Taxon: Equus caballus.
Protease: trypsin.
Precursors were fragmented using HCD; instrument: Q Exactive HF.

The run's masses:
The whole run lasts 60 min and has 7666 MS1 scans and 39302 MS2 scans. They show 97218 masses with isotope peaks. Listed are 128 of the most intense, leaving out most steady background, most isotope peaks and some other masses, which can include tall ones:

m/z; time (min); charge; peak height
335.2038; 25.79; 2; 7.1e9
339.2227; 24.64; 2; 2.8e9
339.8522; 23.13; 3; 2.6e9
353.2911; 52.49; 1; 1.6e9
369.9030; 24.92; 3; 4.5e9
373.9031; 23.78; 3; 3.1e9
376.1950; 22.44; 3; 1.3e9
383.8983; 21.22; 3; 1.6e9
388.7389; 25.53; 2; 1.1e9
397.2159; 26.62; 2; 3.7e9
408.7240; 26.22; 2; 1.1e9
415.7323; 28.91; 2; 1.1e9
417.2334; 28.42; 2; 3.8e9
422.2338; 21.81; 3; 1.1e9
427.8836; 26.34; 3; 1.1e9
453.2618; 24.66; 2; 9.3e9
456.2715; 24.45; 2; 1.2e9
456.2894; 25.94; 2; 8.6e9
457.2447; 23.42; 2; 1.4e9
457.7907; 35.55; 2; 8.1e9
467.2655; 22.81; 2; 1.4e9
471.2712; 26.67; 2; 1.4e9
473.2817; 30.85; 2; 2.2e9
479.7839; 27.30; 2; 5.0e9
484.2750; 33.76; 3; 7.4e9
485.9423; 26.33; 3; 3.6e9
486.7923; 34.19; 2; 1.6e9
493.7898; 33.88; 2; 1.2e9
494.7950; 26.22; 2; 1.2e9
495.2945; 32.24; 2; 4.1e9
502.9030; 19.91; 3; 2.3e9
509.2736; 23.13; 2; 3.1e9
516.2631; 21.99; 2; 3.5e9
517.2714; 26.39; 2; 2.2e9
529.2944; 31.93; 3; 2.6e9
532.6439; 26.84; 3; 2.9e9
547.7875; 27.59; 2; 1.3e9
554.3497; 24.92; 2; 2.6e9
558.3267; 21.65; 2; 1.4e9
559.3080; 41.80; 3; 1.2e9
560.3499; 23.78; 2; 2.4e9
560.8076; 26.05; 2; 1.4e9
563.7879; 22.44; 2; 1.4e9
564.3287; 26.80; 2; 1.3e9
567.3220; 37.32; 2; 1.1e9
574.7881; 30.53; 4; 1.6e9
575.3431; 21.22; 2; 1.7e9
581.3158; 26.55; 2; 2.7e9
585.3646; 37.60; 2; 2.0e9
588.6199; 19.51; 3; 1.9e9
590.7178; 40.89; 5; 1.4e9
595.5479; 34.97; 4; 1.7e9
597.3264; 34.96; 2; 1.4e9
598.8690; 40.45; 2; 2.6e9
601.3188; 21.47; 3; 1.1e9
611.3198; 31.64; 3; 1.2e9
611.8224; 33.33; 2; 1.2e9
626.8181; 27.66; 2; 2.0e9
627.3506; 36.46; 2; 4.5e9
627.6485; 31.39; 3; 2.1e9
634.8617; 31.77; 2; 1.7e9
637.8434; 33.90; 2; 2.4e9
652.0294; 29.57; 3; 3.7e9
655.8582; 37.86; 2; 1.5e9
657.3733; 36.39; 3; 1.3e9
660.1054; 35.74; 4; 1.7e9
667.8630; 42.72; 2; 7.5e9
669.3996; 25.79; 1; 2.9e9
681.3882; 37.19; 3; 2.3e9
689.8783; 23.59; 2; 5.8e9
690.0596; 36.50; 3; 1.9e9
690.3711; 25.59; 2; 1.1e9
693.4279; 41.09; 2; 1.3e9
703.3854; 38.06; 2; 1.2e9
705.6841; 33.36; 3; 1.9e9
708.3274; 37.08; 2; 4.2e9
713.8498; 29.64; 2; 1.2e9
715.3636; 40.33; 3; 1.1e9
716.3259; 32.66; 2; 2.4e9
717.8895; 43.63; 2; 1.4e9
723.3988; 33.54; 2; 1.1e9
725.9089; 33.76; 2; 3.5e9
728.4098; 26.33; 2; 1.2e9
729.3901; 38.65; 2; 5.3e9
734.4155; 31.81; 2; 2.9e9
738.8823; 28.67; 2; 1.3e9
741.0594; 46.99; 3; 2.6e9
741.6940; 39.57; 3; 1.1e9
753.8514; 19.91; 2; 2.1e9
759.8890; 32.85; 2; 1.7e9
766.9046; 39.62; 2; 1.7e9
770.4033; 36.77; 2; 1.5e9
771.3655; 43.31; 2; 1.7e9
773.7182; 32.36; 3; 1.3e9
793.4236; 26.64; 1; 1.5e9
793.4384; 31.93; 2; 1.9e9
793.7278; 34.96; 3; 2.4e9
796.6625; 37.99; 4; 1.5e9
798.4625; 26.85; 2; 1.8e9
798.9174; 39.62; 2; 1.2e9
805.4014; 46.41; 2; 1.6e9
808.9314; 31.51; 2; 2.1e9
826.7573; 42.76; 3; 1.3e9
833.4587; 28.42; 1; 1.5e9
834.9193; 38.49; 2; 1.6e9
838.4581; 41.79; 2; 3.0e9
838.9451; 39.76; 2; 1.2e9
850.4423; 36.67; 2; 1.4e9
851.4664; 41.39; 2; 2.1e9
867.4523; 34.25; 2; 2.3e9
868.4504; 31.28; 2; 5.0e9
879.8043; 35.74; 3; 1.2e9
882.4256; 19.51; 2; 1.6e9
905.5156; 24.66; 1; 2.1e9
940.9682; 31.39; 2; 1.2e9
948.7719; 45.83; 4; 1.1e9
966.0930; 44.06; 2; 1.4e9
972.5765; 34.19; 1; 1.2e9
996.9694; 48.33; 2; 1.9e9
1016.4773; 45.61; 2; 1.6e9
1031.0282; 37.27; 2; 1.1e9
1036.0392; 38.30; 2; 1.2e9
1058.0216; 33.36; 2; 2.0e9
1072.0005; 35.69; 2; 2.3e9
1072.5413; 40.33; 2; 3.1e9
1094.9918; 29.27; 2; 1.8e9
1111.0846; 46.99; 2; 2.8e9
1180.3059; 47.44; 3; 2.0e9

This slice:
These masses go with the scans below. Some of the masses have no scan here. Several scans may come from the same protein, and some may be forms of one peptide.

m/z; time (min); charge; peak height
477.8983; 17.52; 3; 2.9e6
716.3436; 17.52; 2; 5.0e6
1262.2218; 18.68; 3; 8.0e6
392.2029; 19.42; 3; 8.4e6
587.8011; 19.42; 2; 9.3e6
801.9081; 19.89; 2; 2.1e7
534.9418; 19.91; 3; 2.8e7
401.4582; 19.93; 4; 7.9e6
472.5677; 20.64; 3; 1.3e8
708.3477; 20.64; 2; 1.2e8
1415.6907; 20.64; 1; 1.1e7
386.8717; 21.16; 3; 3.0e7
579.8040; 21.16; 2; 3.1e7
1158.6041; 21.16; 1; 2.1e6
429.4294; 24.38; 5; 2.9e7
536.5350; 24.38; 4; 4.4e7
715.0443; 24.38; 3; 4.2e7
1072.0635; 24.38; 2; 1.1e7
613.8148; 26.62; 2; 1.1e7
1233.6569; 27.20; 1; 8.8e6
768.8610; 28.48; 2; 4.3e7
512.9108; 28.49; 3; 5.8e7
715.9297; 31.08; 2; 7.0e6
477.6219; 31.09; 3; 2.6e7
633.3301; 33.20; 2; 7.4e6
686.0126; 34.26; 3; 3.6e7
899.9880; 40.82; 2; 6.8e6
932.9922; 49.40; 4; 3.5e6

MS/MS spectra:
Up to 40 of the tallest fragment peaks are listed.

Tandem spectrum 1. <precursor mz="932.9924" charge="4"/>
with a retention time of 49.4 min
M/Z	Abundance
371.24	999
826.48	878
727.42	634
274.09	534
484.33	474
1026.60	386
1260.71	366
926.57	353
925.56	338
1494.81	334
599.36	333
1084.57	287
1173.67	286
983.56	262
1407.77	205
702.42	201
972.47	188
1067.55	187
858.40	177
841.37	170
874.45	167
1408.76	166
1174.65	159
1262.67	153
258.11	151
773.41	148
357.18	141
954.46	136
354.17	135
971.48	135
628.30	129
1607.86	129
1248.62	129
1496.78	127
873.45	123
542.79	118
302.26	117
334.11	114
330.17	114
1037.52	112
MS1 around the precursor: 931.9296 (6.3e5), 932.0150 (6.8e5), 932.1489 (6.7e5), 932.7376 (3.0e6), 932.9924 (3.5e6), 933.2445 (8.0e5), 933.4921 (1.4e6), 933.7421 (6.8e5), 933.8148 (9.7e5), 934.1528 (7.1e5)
Candidates, best first:
1. TEVSNNNVLIYVEQVTSQTLSFSFTVVQDIPVR selected as M+2	0.95
Protein: Alpha-2-macroglobulin (A2M, F6QAD8)
Ion assignments: y3+ 371.24, y4+ 484.33, y5+ 599.36, y6+ 727.42, y7+ 826.48, y8+ 925.56, y9+ 1026.60, y10+ 1173.67, y11+ 1260.71, y12+ 1407.77, y13+ 1494.81, y14+ 1607.86, b3+ 330.17, b8+ 858.40, b9+ 971.48, b10+ 1084.57, b8-NH3+ 841.37, b9-NH3+ 954.46, b10-NH3+ 1067.55, int EQ 258.11, int VEQ 357.18, b9+ isotope 972.47

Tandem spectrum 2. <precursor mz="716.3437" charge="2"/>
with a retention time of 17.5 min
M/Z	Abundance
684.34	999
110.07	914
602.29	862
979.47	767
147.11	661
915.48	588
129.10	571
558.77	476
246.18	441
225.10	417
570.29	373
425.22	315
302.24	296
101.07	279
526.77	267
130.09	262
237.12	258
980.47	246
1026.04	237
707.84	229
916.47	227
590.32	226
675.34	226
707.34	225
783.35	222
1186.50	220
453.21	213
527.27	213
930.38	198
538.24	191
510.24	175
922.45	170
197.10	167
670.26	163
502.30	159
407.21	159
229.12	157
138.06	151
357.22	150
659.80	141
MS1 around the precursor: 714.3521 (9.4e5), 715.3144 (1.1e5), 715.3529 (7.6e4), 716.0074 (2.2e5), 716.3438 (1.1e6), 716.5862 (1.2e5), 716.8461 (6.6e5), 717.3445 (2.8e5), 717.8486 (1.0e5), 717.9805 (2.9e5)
Candidates, best first:
1. LDSHGC(+57.02)IM(+15.99)QQVK	0.99
Protein: Alpha-2-macroglobulin (A2M, F6QAD8)
Ion assignments: y1+ 147.11, y2+ 246.18, y4+ 502.30, y7+ 922.45, y8+ 979.47, y9++ 558.77, y10++ 602.29, y11++ 659.80, b2+ 229.12, b4+ 453.21, b5+ 510.24, b6+ 670.26, b7+ 783.35, b8+ 930.38, b10+ 1186.50, y1-H2O+ 129.10, y1-NH3+ 130.09, y3-NH3+ 357.22, y8-CH4SO+ 915.48, y9-CH4SO++ 526.77, y10-CH4SO++ 570.29, a4+ 425.22, prec-CH4SO++ 684.34, prec-H2O++ 707.34, prec-NH3++ 707.84, int SH-CO 197.10, int SH 225.10, Imm-Q 101.07, Imm-H 110.07

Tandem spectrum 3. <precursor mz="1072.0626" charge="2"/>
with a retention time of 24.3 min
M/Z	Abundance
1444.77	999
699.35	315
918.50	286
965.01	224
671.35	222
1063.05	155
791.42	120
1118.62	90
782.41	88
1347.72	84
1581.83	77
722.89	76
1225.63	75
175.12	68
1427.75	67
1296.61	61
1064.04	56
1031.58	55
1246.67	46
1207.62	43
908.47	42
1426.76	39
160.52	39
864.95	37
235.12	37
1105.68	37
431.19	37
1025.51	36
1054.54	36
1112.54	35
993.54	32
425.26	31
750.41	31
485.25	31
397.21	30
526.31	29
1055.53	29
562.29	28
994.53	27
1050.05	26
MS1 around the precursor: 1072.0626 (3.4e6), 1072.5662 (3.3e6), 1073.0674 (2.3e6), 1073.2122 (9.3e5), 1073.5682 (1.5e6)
Candidates, best first:
1. VDLSFHPTQSLPASHTHLR	0.99
Protein: Alpha-2-macroglobulin (A2M, F6QAD8)
Ion assignments: y1+ 175.12, y3+ 425.26, y4+ 526.31, y6+ 750.41, y8+ 918.50, y9+ 1031.58, y10+ 1118.62, y11+ 1246.67, y12+ 1347.72, y13+ 1444.77, y13++ 722.89, y14+ 1581.83, y14++ 791.42, y15++ 864.95, y16++ 908.47, y17++ 965.01, b5+ 562.29, b6+ 699.35, b9+ 1025.51, b10+ 1112.54, b11+ 1225.63, y13-H2O+ 1426.76, y13-NH3+ 1427.75, y14-H2O++ 782.41, b4-H2O+ 397.21, b11-H2O+ 1207.62, a6+ 671.35, prec-H2O++ 1063.05, int HP 235.12, int LSFH 485.25

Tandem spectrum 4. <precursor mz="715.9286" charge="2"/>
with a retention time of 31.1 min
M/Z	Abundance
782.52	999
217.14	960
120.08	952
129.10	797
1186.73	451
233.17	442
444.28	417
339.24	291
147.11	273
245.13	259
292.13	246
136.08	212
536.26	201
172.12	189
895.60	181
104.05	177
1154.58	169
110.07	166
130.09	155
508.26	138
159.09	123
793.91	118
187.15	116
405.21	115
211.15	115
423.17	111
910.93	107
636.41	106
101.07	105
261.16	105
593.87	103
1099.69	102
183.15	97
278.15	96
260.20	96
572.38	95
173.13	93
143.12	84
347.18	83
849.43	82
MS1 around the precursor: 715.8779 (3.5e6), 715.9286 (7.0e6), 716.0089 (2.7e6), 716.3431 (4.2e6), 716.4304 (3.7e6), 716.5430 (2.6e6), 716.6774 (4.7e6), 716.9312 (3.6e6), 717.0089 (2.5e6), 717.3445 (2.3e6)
Candidates, best first:
1. MISGFIPLKPTVK	0.99
Protein: Alpha-2-macroglobulin (A2M, F6QAD8)
Ion assignments: y1+ 147.11, y4+ 444.28, y5+ 572.38, y7+ 782.52, y8+ 895.60, y10+ 1099.69, y11+ 1186.73, y11++ 593.87, b2+ 245.13, b5+ 536.26, y1-H2O+ 129.10, y1-NH3+ 130.09, a2+ 217.14, a5+ 508.26, int IP-CO 183.15, int IP 211.15, int FI-CO 233.17, int FI 261.16, int SGF 292.13, int PLK 339.24, int ISGF 405.21, int PLKPTV 636.41, Imm-M 104.05, Imm-F 120.08

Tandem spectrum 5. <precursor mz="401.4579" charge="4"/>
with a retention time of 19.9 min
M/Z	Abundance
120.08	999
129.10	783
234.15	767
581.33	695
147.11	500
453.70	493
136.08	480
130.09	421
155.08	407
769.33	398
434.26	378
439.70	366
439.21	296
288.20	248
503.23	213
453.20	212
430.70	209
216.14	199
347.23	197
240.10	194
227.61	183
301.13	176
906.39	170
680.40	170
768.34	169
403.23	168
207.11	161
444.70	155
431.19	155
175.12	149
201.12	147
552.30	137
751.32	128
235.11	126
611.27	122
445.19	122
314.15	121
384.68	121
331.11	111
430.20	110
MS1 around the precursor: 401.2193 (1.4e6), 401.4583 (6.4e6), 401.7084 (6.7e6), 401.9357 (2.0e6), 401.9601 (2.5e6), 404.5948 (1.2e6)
Candidates, best first:
1. QAYHTANHVFSLSK	0.99
Protein: Alpha-2-macroglobulin (A2M, F6QAD8)
Ion assignments: y1+ 147.11, y2+ 234.15, y3+ 347.23, y4+ 434.26, y5+ 581.33, y6+ 680.40, y10++ 552.30, y1-H2O+ 129.10, y1-NH3+ 130.09, y2-H2O+ 216.14, b7-H2O+ 768.34, b7-NH3+ 769.33, b7-H2O++ 384.68, b8-NH3+ 906.39, b8-H2O++ 453.20, b8-NH3++ 453.70, b9-NH3++ 503.23, int SL 201.12, int AY-CO 207.11, int AY 235.11, int YH 301.13, Imm-F 120.08, Imm-Y 136.08

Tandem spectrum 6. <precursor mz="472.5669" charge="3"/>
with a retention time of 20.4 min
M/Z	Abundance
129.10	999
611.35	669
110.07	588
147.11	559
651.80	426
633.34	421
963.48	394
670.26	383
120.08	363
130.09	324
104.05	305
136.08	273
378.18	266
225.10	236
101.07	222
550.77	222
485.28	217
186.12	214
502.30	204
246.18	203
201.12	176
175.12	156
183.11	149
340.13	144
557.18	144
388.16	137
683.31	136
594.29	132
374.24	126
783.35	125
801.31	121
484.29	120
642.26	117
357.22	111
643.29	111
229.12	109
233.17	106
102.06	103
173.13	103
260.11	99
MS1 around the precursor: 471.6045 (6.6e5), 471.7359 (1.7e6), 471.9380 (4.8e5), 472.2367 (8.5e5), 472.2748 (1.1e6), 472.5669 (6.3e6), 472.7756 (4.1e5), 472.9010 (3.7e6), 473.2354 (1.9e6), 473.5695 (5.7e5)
Compared with scan 2, this peptide measures about 15.99 Da lighter. Shared peaks include that scan's b2+, b6+, b7+, y1+, y2+ and y4+. Shifted by that mass, divided by the ion's charge: that scan's y8+ to 963.48, y9++ to 550.77, y10++ to 594.29, y11++ to 651.80.
Candidates, best first:
1. LDSHGC(+57.02)IMQQVK	0.99
Protein: Alpha-2-macroglobulin (A2M, F6QAD8)
Ion assignments: y1+ 147.11, y2+ 246.18, y3+ 374.24, y4+ 502.30, y5+ 633.34, y8+ 963.48, y9++ 550.77, y10++ 594.29, y11++ 651.80, b2+ 229.12, b6+ 670.26, b7+ 783.35, y1-H2O+ 129.10, y1-NH3+ 130.09, y3-NH3+ 357.22, y4-H2O+ 484.29, y4-NH3+ 485.28, y11-NH3++ 643.29, a2+ 201.12, int SH 225.10, int MQ 260.11, int DSH 340.13, int MQQ 388.16, Imm-Q 101.07, Imm-M 104.05, Imm-H 110.07

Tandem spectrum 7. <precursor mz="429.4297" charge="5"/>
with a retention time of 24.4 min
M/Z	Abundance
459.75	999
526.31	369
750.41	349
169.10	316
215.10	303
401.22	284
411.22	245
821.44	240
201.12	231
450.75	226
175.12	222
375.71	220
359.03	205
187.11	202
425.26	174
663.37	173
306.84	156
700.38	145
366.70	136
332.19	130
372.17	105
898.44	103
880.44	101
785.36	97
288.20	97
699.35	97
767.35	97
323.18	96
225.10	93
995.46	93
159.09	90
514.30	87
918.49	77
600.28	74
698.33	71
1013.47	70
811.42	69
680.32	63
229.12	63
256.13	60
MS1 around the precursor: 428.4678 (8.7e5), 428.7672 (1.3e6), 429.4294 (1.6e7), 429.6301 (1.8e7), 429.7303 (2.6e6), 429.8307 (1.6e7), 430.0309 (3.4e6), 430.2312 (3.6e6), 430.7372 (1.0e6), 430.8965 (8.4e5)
Same neutral mass as scan 3, at another charge and at about the same time. The peaks in common include that scan's b6+, y1+, y3+, y4+, y6+ and y8+.
Candidates, best first:
1. VDLSFHPTQSLPASHTHLR	0.99
Protein: Alpha-2-macroglobulin (A2M, F6QAD8)
Ion assignments: y1+ 175.12, y2+ 288.20, y3+ 425.26, y4+ 526.31, y5+ 663.37, y5++ 332.19, y6+ 750.41, y6++ 375.71, y7+ 821.44, y7++ 411.22, y8+ 918.49, y8++ 459.75, y8+++ 306.84, b2+ 215.10, b6+ 699.35, y5-H2O++ 323.18, y6-H2O++ 366.70, y8-H2O++ 450.75, a2+ 187.11, int PA 169.10, int LS 201.12, int SH 225.10, int DL 229.12, int PAS 256.13, int SFH 372.17

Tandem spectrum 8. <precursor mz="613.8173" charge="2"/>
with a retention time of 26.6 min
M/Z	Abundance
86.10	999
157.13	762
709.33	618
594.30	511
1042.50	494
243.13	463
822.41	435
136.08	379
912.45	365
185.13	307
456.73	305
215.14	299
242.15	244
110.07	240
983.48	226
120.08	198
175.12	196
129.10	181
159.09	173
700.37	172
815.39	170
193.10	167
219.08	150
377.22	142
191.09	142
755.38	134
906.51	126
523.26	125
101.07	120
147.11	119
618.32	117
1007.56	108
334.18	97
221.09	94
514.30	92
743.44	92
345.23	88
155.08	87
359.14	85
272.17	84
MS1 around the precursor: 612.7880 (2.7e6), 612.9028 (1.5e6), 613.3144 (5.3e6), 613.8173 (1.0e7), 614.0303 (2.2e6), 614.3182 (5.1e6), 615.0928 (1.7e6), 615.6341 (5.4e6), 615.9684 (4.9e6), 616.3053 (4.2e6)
Candidates, best first:
1. AIGYLN(+0.98)AGYQR	0.99
Protein: Alpha-2-macroglobulin (A2M, F6QAD8)
Ion assignments: y1+ 175.12, y4+ 523.26, y5+ 594.30, y6+ 709.33, y7+ 822.41, y9+ 1042.50, b2+ 185.13, b3+ 242.15, a2+ 157.13, int GY-CO 193.10, int GY 221.09, int IGY 334.18, Imm-L/I 86.10, Imm-Q 101.07, Imm-Y 136.08

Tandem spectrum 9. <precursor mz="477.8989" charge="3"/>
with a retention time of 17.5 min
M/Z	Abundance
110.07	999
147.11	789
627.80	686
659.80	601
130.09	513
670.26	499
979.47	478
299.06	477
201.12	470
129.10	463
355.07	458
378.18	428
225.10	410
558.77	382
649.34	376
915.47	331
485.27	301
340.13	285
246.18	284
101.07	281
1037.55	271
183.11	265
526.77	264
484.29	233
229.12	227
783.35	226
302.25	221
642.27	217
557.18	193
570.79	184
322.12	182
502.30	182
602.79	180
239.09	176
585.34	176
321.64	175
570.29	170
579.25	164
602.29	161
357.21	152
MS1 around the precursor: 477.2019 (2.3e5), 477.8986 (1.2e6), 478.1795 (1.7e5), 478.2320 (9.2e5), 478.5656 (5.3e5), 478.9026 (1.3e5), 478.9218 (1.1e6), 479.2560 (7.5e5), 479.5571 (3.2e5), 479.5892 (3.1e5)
Same neutral mass as scan 2, at another charge and at about the same time. Recurring here: that scan's b7+, y1+, y2+, y4+, y8+, y9++, y10++ and y11++.
Candidates, best first:
1. LDSHGC(+57.02)IM(+15.99)QQVK	0.99
Protein: Alpha-2-macroglobulin (A2M, F6QAD8)
Ion assignments: y1+ 147.11, y2+ 246.18, y4+ 502.30, y5+ 649.34, y8+ 979.47, y9++ 558.77, y10++ 602.29, y11++ 659.80, b2+ 229.12, b6+ 670.26, b7+ 783.35, y1-H2O+ 129.10, y1-NH3+ 130.09, y3-NH3+ 357.21, y4-H2O+ 484.29, y4-NH3+ 485.27, y5-CH4SO+ 585.34, y8-CH4SO+ 915.47, y9-CH4SO++ 526.77, y10-CH4SO++ 570.29, y11-CH4SO++ 627.80, a2+ 201.12, a6+ 642.27, int SH 225.10, int DSH-H2O 322.12, int DSH 340.13, Imm-Q 101.07, Imm-H 110.07, y10-CH4SO++ isotope 570.79, y10++ isotope 602.79

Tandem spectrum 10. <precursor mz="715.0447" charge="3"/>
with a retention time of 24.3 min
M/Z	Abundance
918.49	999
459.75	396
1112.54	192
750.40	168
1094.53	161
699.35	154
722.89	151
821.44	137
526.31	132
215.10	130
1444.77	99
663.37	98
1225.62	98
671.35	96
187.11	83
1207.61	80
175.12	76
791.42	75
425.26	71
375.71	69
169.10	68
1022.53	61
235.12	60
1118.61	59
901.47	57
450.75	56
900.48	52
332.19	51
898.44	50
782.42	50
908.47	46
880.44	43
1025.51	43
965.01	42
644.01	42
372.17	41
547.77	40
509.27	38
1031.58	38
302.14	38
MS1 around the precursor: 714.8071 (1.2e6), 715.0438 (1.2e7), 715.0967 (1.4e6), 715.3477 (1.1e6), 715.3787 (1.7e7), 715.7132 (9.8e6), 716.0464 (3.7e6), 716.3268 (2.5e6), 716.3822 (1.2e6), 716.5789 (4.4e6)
The same neutral mass as scan 7, in a different charge state and at about the same time. Recurring here: scan 7's y4+, y5+, y5++, y6+, y6++, y7+, y8+ and y8++.
Candidates, best first:
1. VDLSFHPTQSLPASHTHLR	0.99
Protein: Alpha-2-macroglobulin (A2M, F6QAD8)
Ion assignments: y1+ 175.12, y3+ 425.26, y4+ 526.31, y5+ 663.37, y5++ 332.19, y6+ 750.40, y6++ 375.71, y7+ 821.44, y8+ 918.49, y8++ 459.75, y9+ 1031.58, y10+ 1118.61, y13+ 1444.77, y13++ 722.89, y14++ 791.42, y16++ 908.47, y17++ 965.01, y18++ 1022.53, b2+ 215.10, b6+ 699.35, b9+ 1025.51, b10+ 1112.54, b11+ 1225.62, y8-H2O+ 900.48, y8-NH3+ 901.47, y8-H2O++ 450.75, y14-H2O++ 782.42, b10-H2O+ 1094.53, b10-H2O++ 547.77, b11-H2O+ 1207.61, a2+ 187.11, a6+ 671.35, int PA 169.10, int HP 235.12, int SFH 372.17

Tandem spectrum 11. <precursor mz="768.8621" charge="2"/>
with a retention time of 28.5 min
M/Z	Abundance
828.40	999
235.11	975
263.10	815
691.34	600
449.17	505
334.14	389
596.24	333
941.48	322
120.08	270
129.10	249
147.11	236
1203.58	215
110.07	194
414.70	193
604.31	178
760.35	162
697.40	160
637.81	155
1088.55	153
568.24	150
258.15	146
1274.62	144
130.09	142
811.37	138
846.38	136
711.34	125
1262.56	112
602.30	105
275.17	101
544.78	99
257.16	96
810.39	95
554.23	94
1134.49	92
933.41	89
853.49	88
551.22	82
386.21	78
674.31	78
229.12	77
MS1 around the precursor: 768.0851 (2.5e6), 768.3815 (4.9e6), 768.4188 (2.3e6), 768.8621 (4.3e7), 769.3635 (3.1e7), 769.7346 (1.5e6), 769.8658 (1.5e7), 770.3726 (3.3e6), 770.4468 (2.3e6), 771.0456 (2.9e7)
Candidates, best first:
1. DFADFIHSSNQQK	0.99
Protein: Alpha-2-macroglobulin (A2M, F6QAD8)
Ion assignments: y1+ 147.11, y2+ 275.17, y5+ 604.31, y6+ 691.34, y7+ 828.40, y7++ 414.70, y8+ 941.48, y9+ 1088.55, y9++ 544.78, y10+ 1203.58, y10++ 602.30, y11+ 1274.62, y11++ 637.81, y12++ 711.34, b2+ 263.10, b3+ 334.14, b4+ 449.17, b5+ 596.24, b7+ 846.38, b8+ 933.41, b10+ 1134.49, b11+ 1262.56, y1-H2O+ 129.10, y1-NH3+ 130.09, y2-H2O+ 257.16, y2-NH3+ 258.15, y3-NH3+ 386.21, y6-NH3+ 674.31, y7-H2O+ 810.39, y7-NH3+ 811.37, a2+ 235.11, a5+ 568.24, prec-NH3++ 760.35, Imm-H 110.07, Imm-F 120.08

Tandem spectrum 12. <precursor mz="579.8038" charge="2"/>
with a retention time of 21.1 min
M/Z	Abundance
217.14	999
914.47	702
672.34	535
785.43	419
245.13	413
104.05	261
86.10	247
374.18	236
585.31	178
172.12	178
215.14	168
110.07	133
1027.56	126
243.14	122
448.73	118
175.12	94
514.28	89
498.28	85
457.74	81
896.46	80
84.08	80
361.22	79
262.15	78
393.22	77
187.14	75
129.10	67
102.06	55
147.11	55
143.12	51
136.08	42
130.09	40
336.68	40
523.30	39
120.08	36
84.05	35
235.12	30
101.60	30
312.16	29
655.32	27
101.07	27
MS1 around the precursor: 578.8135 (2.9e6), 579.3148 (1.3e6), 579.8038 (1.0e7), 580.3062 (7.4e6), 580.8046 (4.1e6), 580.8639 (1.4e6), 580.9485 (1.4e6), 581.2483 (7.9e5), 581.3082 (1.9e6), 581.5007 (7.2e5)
Candidates, best first:
1. MLELSSHVSR	0.99
Protein: Alpha-2-macroglobulin (A2M, F6QAD8)
Ion assignments: y1+ 175.12, y2+ 262.15, y3+ 361.22, y4+ 498.28, y5+ 585.31, y6+ 672.34, y6++ 336.68, y7+ 785.43, y7++ 393.22, y8+ 914.47, y8++ 457.74, y9+ 1027.56, y9++ 514.28, b2+ 245.13, b3+ 374.18, y6-NH3+ 655.32, y8-H2O+ 896.46, y8-H2O++ 448.73, a2+ 217.14, int LE-CO 215.14, int LE 243.14, Imm-E-H2O 84.05, Imm-L/I 86.10, Imm-E 102.06, Imm-M 104.05, Imm-H 110.07

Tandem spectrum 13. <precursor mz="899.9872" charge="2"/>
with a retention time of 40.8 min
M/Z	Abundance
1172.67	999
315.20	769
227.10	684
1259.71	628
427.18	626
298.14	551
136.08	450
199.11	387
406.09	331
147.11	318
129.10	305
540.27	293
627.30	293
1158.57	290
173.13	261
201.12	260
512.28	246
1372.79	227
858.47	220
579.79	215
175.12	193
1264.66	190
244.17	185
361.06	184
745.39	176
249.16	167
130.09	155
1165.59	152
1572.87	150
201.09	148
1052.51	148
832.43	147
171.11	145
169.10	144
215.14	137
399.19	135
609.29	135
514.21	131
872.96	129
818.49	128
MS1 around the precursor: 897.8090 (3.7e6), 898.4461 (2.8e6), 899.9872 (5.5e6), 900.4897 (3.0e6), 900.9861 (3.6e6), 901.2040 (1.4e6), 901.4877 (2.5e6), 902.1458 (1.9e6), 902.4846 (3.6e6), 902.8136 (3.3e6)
Candidates, best first:
1. PEAELSPASVYNLLPAK	0.99
Protein: Alpha-2-macroglobulin (A2M, F6QAD8)
Ion assignments: y1+ 147.11, y3+ 315.20, y7+ 818.49, y11+ 1172.67, y12+ 1259.71, y13+ 1372.79, y15+ 1572.87, b2+ 227.10, b3+ 298.14, b4+ 427.18, b5+ 540.27, b6+ 627.30, y1-H2O+ 129.10, y1-NH3+ 130.09, y2-NH3+ 201.12, b6-H2O+ 609.29, a2+ 199.11, a5+ 512.28, int PA 169.10, int EA 201.09, Imm-Y 136.08

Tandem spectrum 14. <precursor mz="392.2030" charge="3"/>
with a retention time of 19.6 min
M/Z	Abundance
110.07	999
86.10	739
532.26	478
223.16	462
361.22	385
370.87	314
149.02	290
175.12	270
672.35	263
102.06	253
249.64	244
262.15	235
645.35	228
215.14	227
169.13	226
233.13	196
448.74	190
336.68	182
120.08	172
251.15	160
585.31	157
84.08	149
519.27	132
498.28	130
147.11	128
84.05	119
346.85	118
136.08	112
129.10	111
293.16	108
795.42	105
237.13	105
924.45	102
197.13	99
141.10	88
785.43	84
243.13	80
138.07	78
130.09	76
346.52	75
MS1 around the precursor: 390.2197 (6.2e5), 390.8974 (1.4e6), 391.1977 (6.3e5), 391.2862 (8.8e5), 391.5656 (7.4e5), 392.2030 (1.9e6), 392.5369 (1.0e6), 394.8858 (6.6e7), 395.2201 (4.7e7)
Against scan 12, this peptide measures about 15.99 Da heavier. Shared peaks include scan 12's y1+, y2+, y3+, y4+, y5+, y6+, y6++ and y7+.
Candidates, best first:
1. M(+15.99)LELSSHVSR	0.99
Protein: Alpha-2-macroglobulin (A2M, F6QAD8)
Ion assignments: y1+ 175.12, y2+ 262.15, y3+ 361.22, y4+ 498.28, y4++ 249.64, y5+ 585.31, y5++ 293.16, y6+ 672.35, y6++ 336.68, y7+ 785.43, y8-H2O++ 448.74, b2-CH4SO+ 197.13, a2+ 233.13, prec-CH4SO+++ 370.87, int LE-CO 215.14, int HV 237.13, int LE 243.13, Imm-E-H2O 84.05, Imm-L/I 86.10, Imm-E 102.06, Imm-H 110.07

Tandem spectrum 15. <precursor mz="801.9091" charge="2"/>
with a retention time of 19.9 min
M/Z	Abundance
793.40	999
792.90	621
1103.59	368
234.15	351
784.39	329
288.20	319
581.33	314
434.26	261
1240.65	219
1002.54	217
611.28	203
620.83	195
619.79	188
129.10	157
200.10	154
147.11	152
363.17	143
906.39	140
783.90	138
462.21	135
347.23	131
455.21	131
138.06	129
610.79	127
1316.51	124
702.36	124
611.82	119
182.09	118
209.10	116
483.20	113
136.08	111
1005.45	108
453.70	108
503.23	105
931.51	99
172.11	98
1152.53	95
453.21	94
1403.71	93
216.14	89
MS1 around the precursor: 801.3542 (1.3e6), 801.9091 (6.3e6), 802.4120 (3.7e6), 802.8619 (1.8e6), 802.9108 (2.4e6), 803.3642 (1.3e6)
Same neutral mass as scan 5, at another charge and at about the same time. Recurring here: that scan's y1+, y2+, y3+, y4+ and y5+.
Candidates, best first:
1. QAYHTANHVFSLSK	0.99
Protein: Alpha-2-macroglobulin (A2M, F6QAD8)
Ion assignments: y1+ 147.11, y2+ 234.15, y3+ 347.23, y4+ 434.26, y5+ 581.33, y8+ 931.51, y9+ 1002.54, y10+ 1103.59, y11+ 1240.65, y11++ 620.83, y12+ 1403.71, y12++ 702.36, b2+ 200.10, b3+ 363.17, b8++ 462.21, y1-H2O+ 129.10, y2-H2O+ 216.14, y11-H2O++ 611.82, b2-H2O+ 182.09, b4-NH3+ 483.20, b8-NH3+ 906.39, b8-H2O++ 453.21, b8-NH3++ 453.70, b9-NH3+ 1005.45, b9-NH3++ 503.23, b10-NH3+ 1152.53, b11-H2O++ 619.79, a2+ 172.11, prec-H2O++ 792.90, prec-NH3++ 793.40, Imm-Y 136.08

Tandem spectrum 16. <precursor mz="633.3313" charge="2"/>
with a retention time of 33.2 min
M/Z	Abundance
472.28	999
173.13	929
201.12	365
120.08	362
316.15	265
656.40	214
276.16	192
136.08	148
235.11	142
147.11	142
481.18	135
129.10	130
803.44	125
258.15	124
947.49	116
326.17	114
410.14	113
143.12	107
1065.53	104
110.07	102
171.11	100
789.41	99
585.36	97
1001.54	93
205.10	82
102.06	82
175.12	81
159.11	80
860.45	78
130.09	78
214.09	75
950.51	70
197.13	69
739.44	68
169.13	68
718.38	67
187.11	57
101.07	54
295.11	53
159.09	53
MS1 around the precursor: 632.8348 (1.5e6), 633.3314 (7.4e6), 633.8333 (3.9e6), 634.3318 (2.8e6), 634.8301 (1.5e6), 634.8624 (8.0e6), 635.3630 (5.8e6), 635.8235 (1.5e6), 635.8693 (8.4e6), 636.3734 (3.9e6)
Candidates, best first:
1. SLDFM(+15.99)AIPVEK	0.99
Protein: Alpha-2-macroglobulin (A2M, F6QAD8)
Ion assignments: y1+ 147.11, y2+ 276.16, y4+ 472.28, y5+ 585.36, y6+ 656.40, y7+ 803.44, y8+ 950.51, y9+ 1065.53, b2+ 201.12, b3+ 316.15, y1-H2O+ 129.10, y1-NH3+ 130.09, y2-H2O+ 258.15, y7-CH4SO+ 739.44, y9-CH4SO+ 1001.54, a2+ 173.13, int PV-CO 169.13, int PV 197.13, int FM(+15.99) 295.11, int PVE 326.17, int DFM(+15.99) 410.14, int DFM(+15.99)A 481.18, Imm-E 102.06, Imm-F 120.08

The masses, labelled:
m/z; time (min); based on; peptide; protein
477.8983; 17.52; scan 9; LDSHGC(+57.02)IM(+15.99)QQVK; A2M
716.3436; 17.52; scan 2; LDSHGC(+57.02)IM(+15.99)QQVK; A2M
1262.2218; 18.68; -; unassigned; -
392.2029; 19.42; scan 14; M(+15.99)LELSSHVSR; A2M
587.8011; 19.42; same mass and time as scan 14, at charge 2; M(+15.99)LELSSHVSR; A2M
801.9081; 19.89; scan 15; QAYHTANHVFSLSK; A2M
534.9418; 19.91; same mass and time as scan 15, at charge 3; QAYHTANHVFSLSK; A2M
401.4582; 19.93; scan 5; QAYHTANHVFSLSK; A2M
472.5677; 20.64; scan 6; LDSHGC(+57.02)IMQQVK; A2M
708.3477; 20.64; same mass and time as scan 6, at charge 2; LDSHGC(+57.02)IMQQVK; A2M
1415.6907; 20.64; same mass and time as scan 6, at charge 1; LDSHGC(+57.02)IMQQVK; A2M
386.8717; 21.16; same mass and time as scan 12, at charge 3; MLELSSHVSR; A2M
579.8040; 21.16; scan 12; MLELSSHVSR; A2M
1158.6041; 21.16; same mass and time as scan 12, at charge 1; MLELSSHVSR; A2M
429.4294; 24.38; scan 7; VDLSFHPTQSLPASHTHLR; A2M
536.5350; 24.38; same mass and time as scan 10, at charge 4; VDLSFHPTQSLPASHTHLR; A2M
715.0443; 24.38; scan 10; VDLSFHPTQSLPASHTHLR; A2M
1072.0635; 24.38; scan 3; VDLSFHPTQSLPASHTHLR; A2M
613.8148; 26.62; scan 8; AIGYLN(+0.98)AGYQR; A2M
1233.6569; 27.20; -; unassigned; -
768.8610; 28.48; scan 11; DFADFIHSSNQQK; A2M
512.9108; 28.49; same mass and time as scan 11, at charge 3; DFADFIHSSNQQK; A2M
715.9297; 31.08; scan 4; MISGFIPLKPTVK; A2M
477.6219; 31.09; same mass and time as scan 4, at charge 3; MISGFIPLKPTVK; A2M
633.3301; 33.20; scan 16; SLDFM(+15.99)AIPVEK; A2M
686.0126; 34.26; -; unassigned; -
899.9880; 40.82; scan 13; PEAELSPASVYNLLPAK; A2M
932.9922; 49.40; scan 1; TEVSNNNVLIYVEQVTSQTLSFSFTVVQDIPVR selected as M+2; A2M

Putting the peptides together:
- Scans 1, 2, 3, 4, 5, 6, 7, 8, 9, 10, 11, 12, 13, 14, 15 and 16: 10 peptides of Alpha-2-macroglobulin (A2M, F6QAD8). These scans cover residues 294-305, 445-458, 570-588, 611-640, 826-836, 999-1009 and 1380-1435 of its 1467 residues.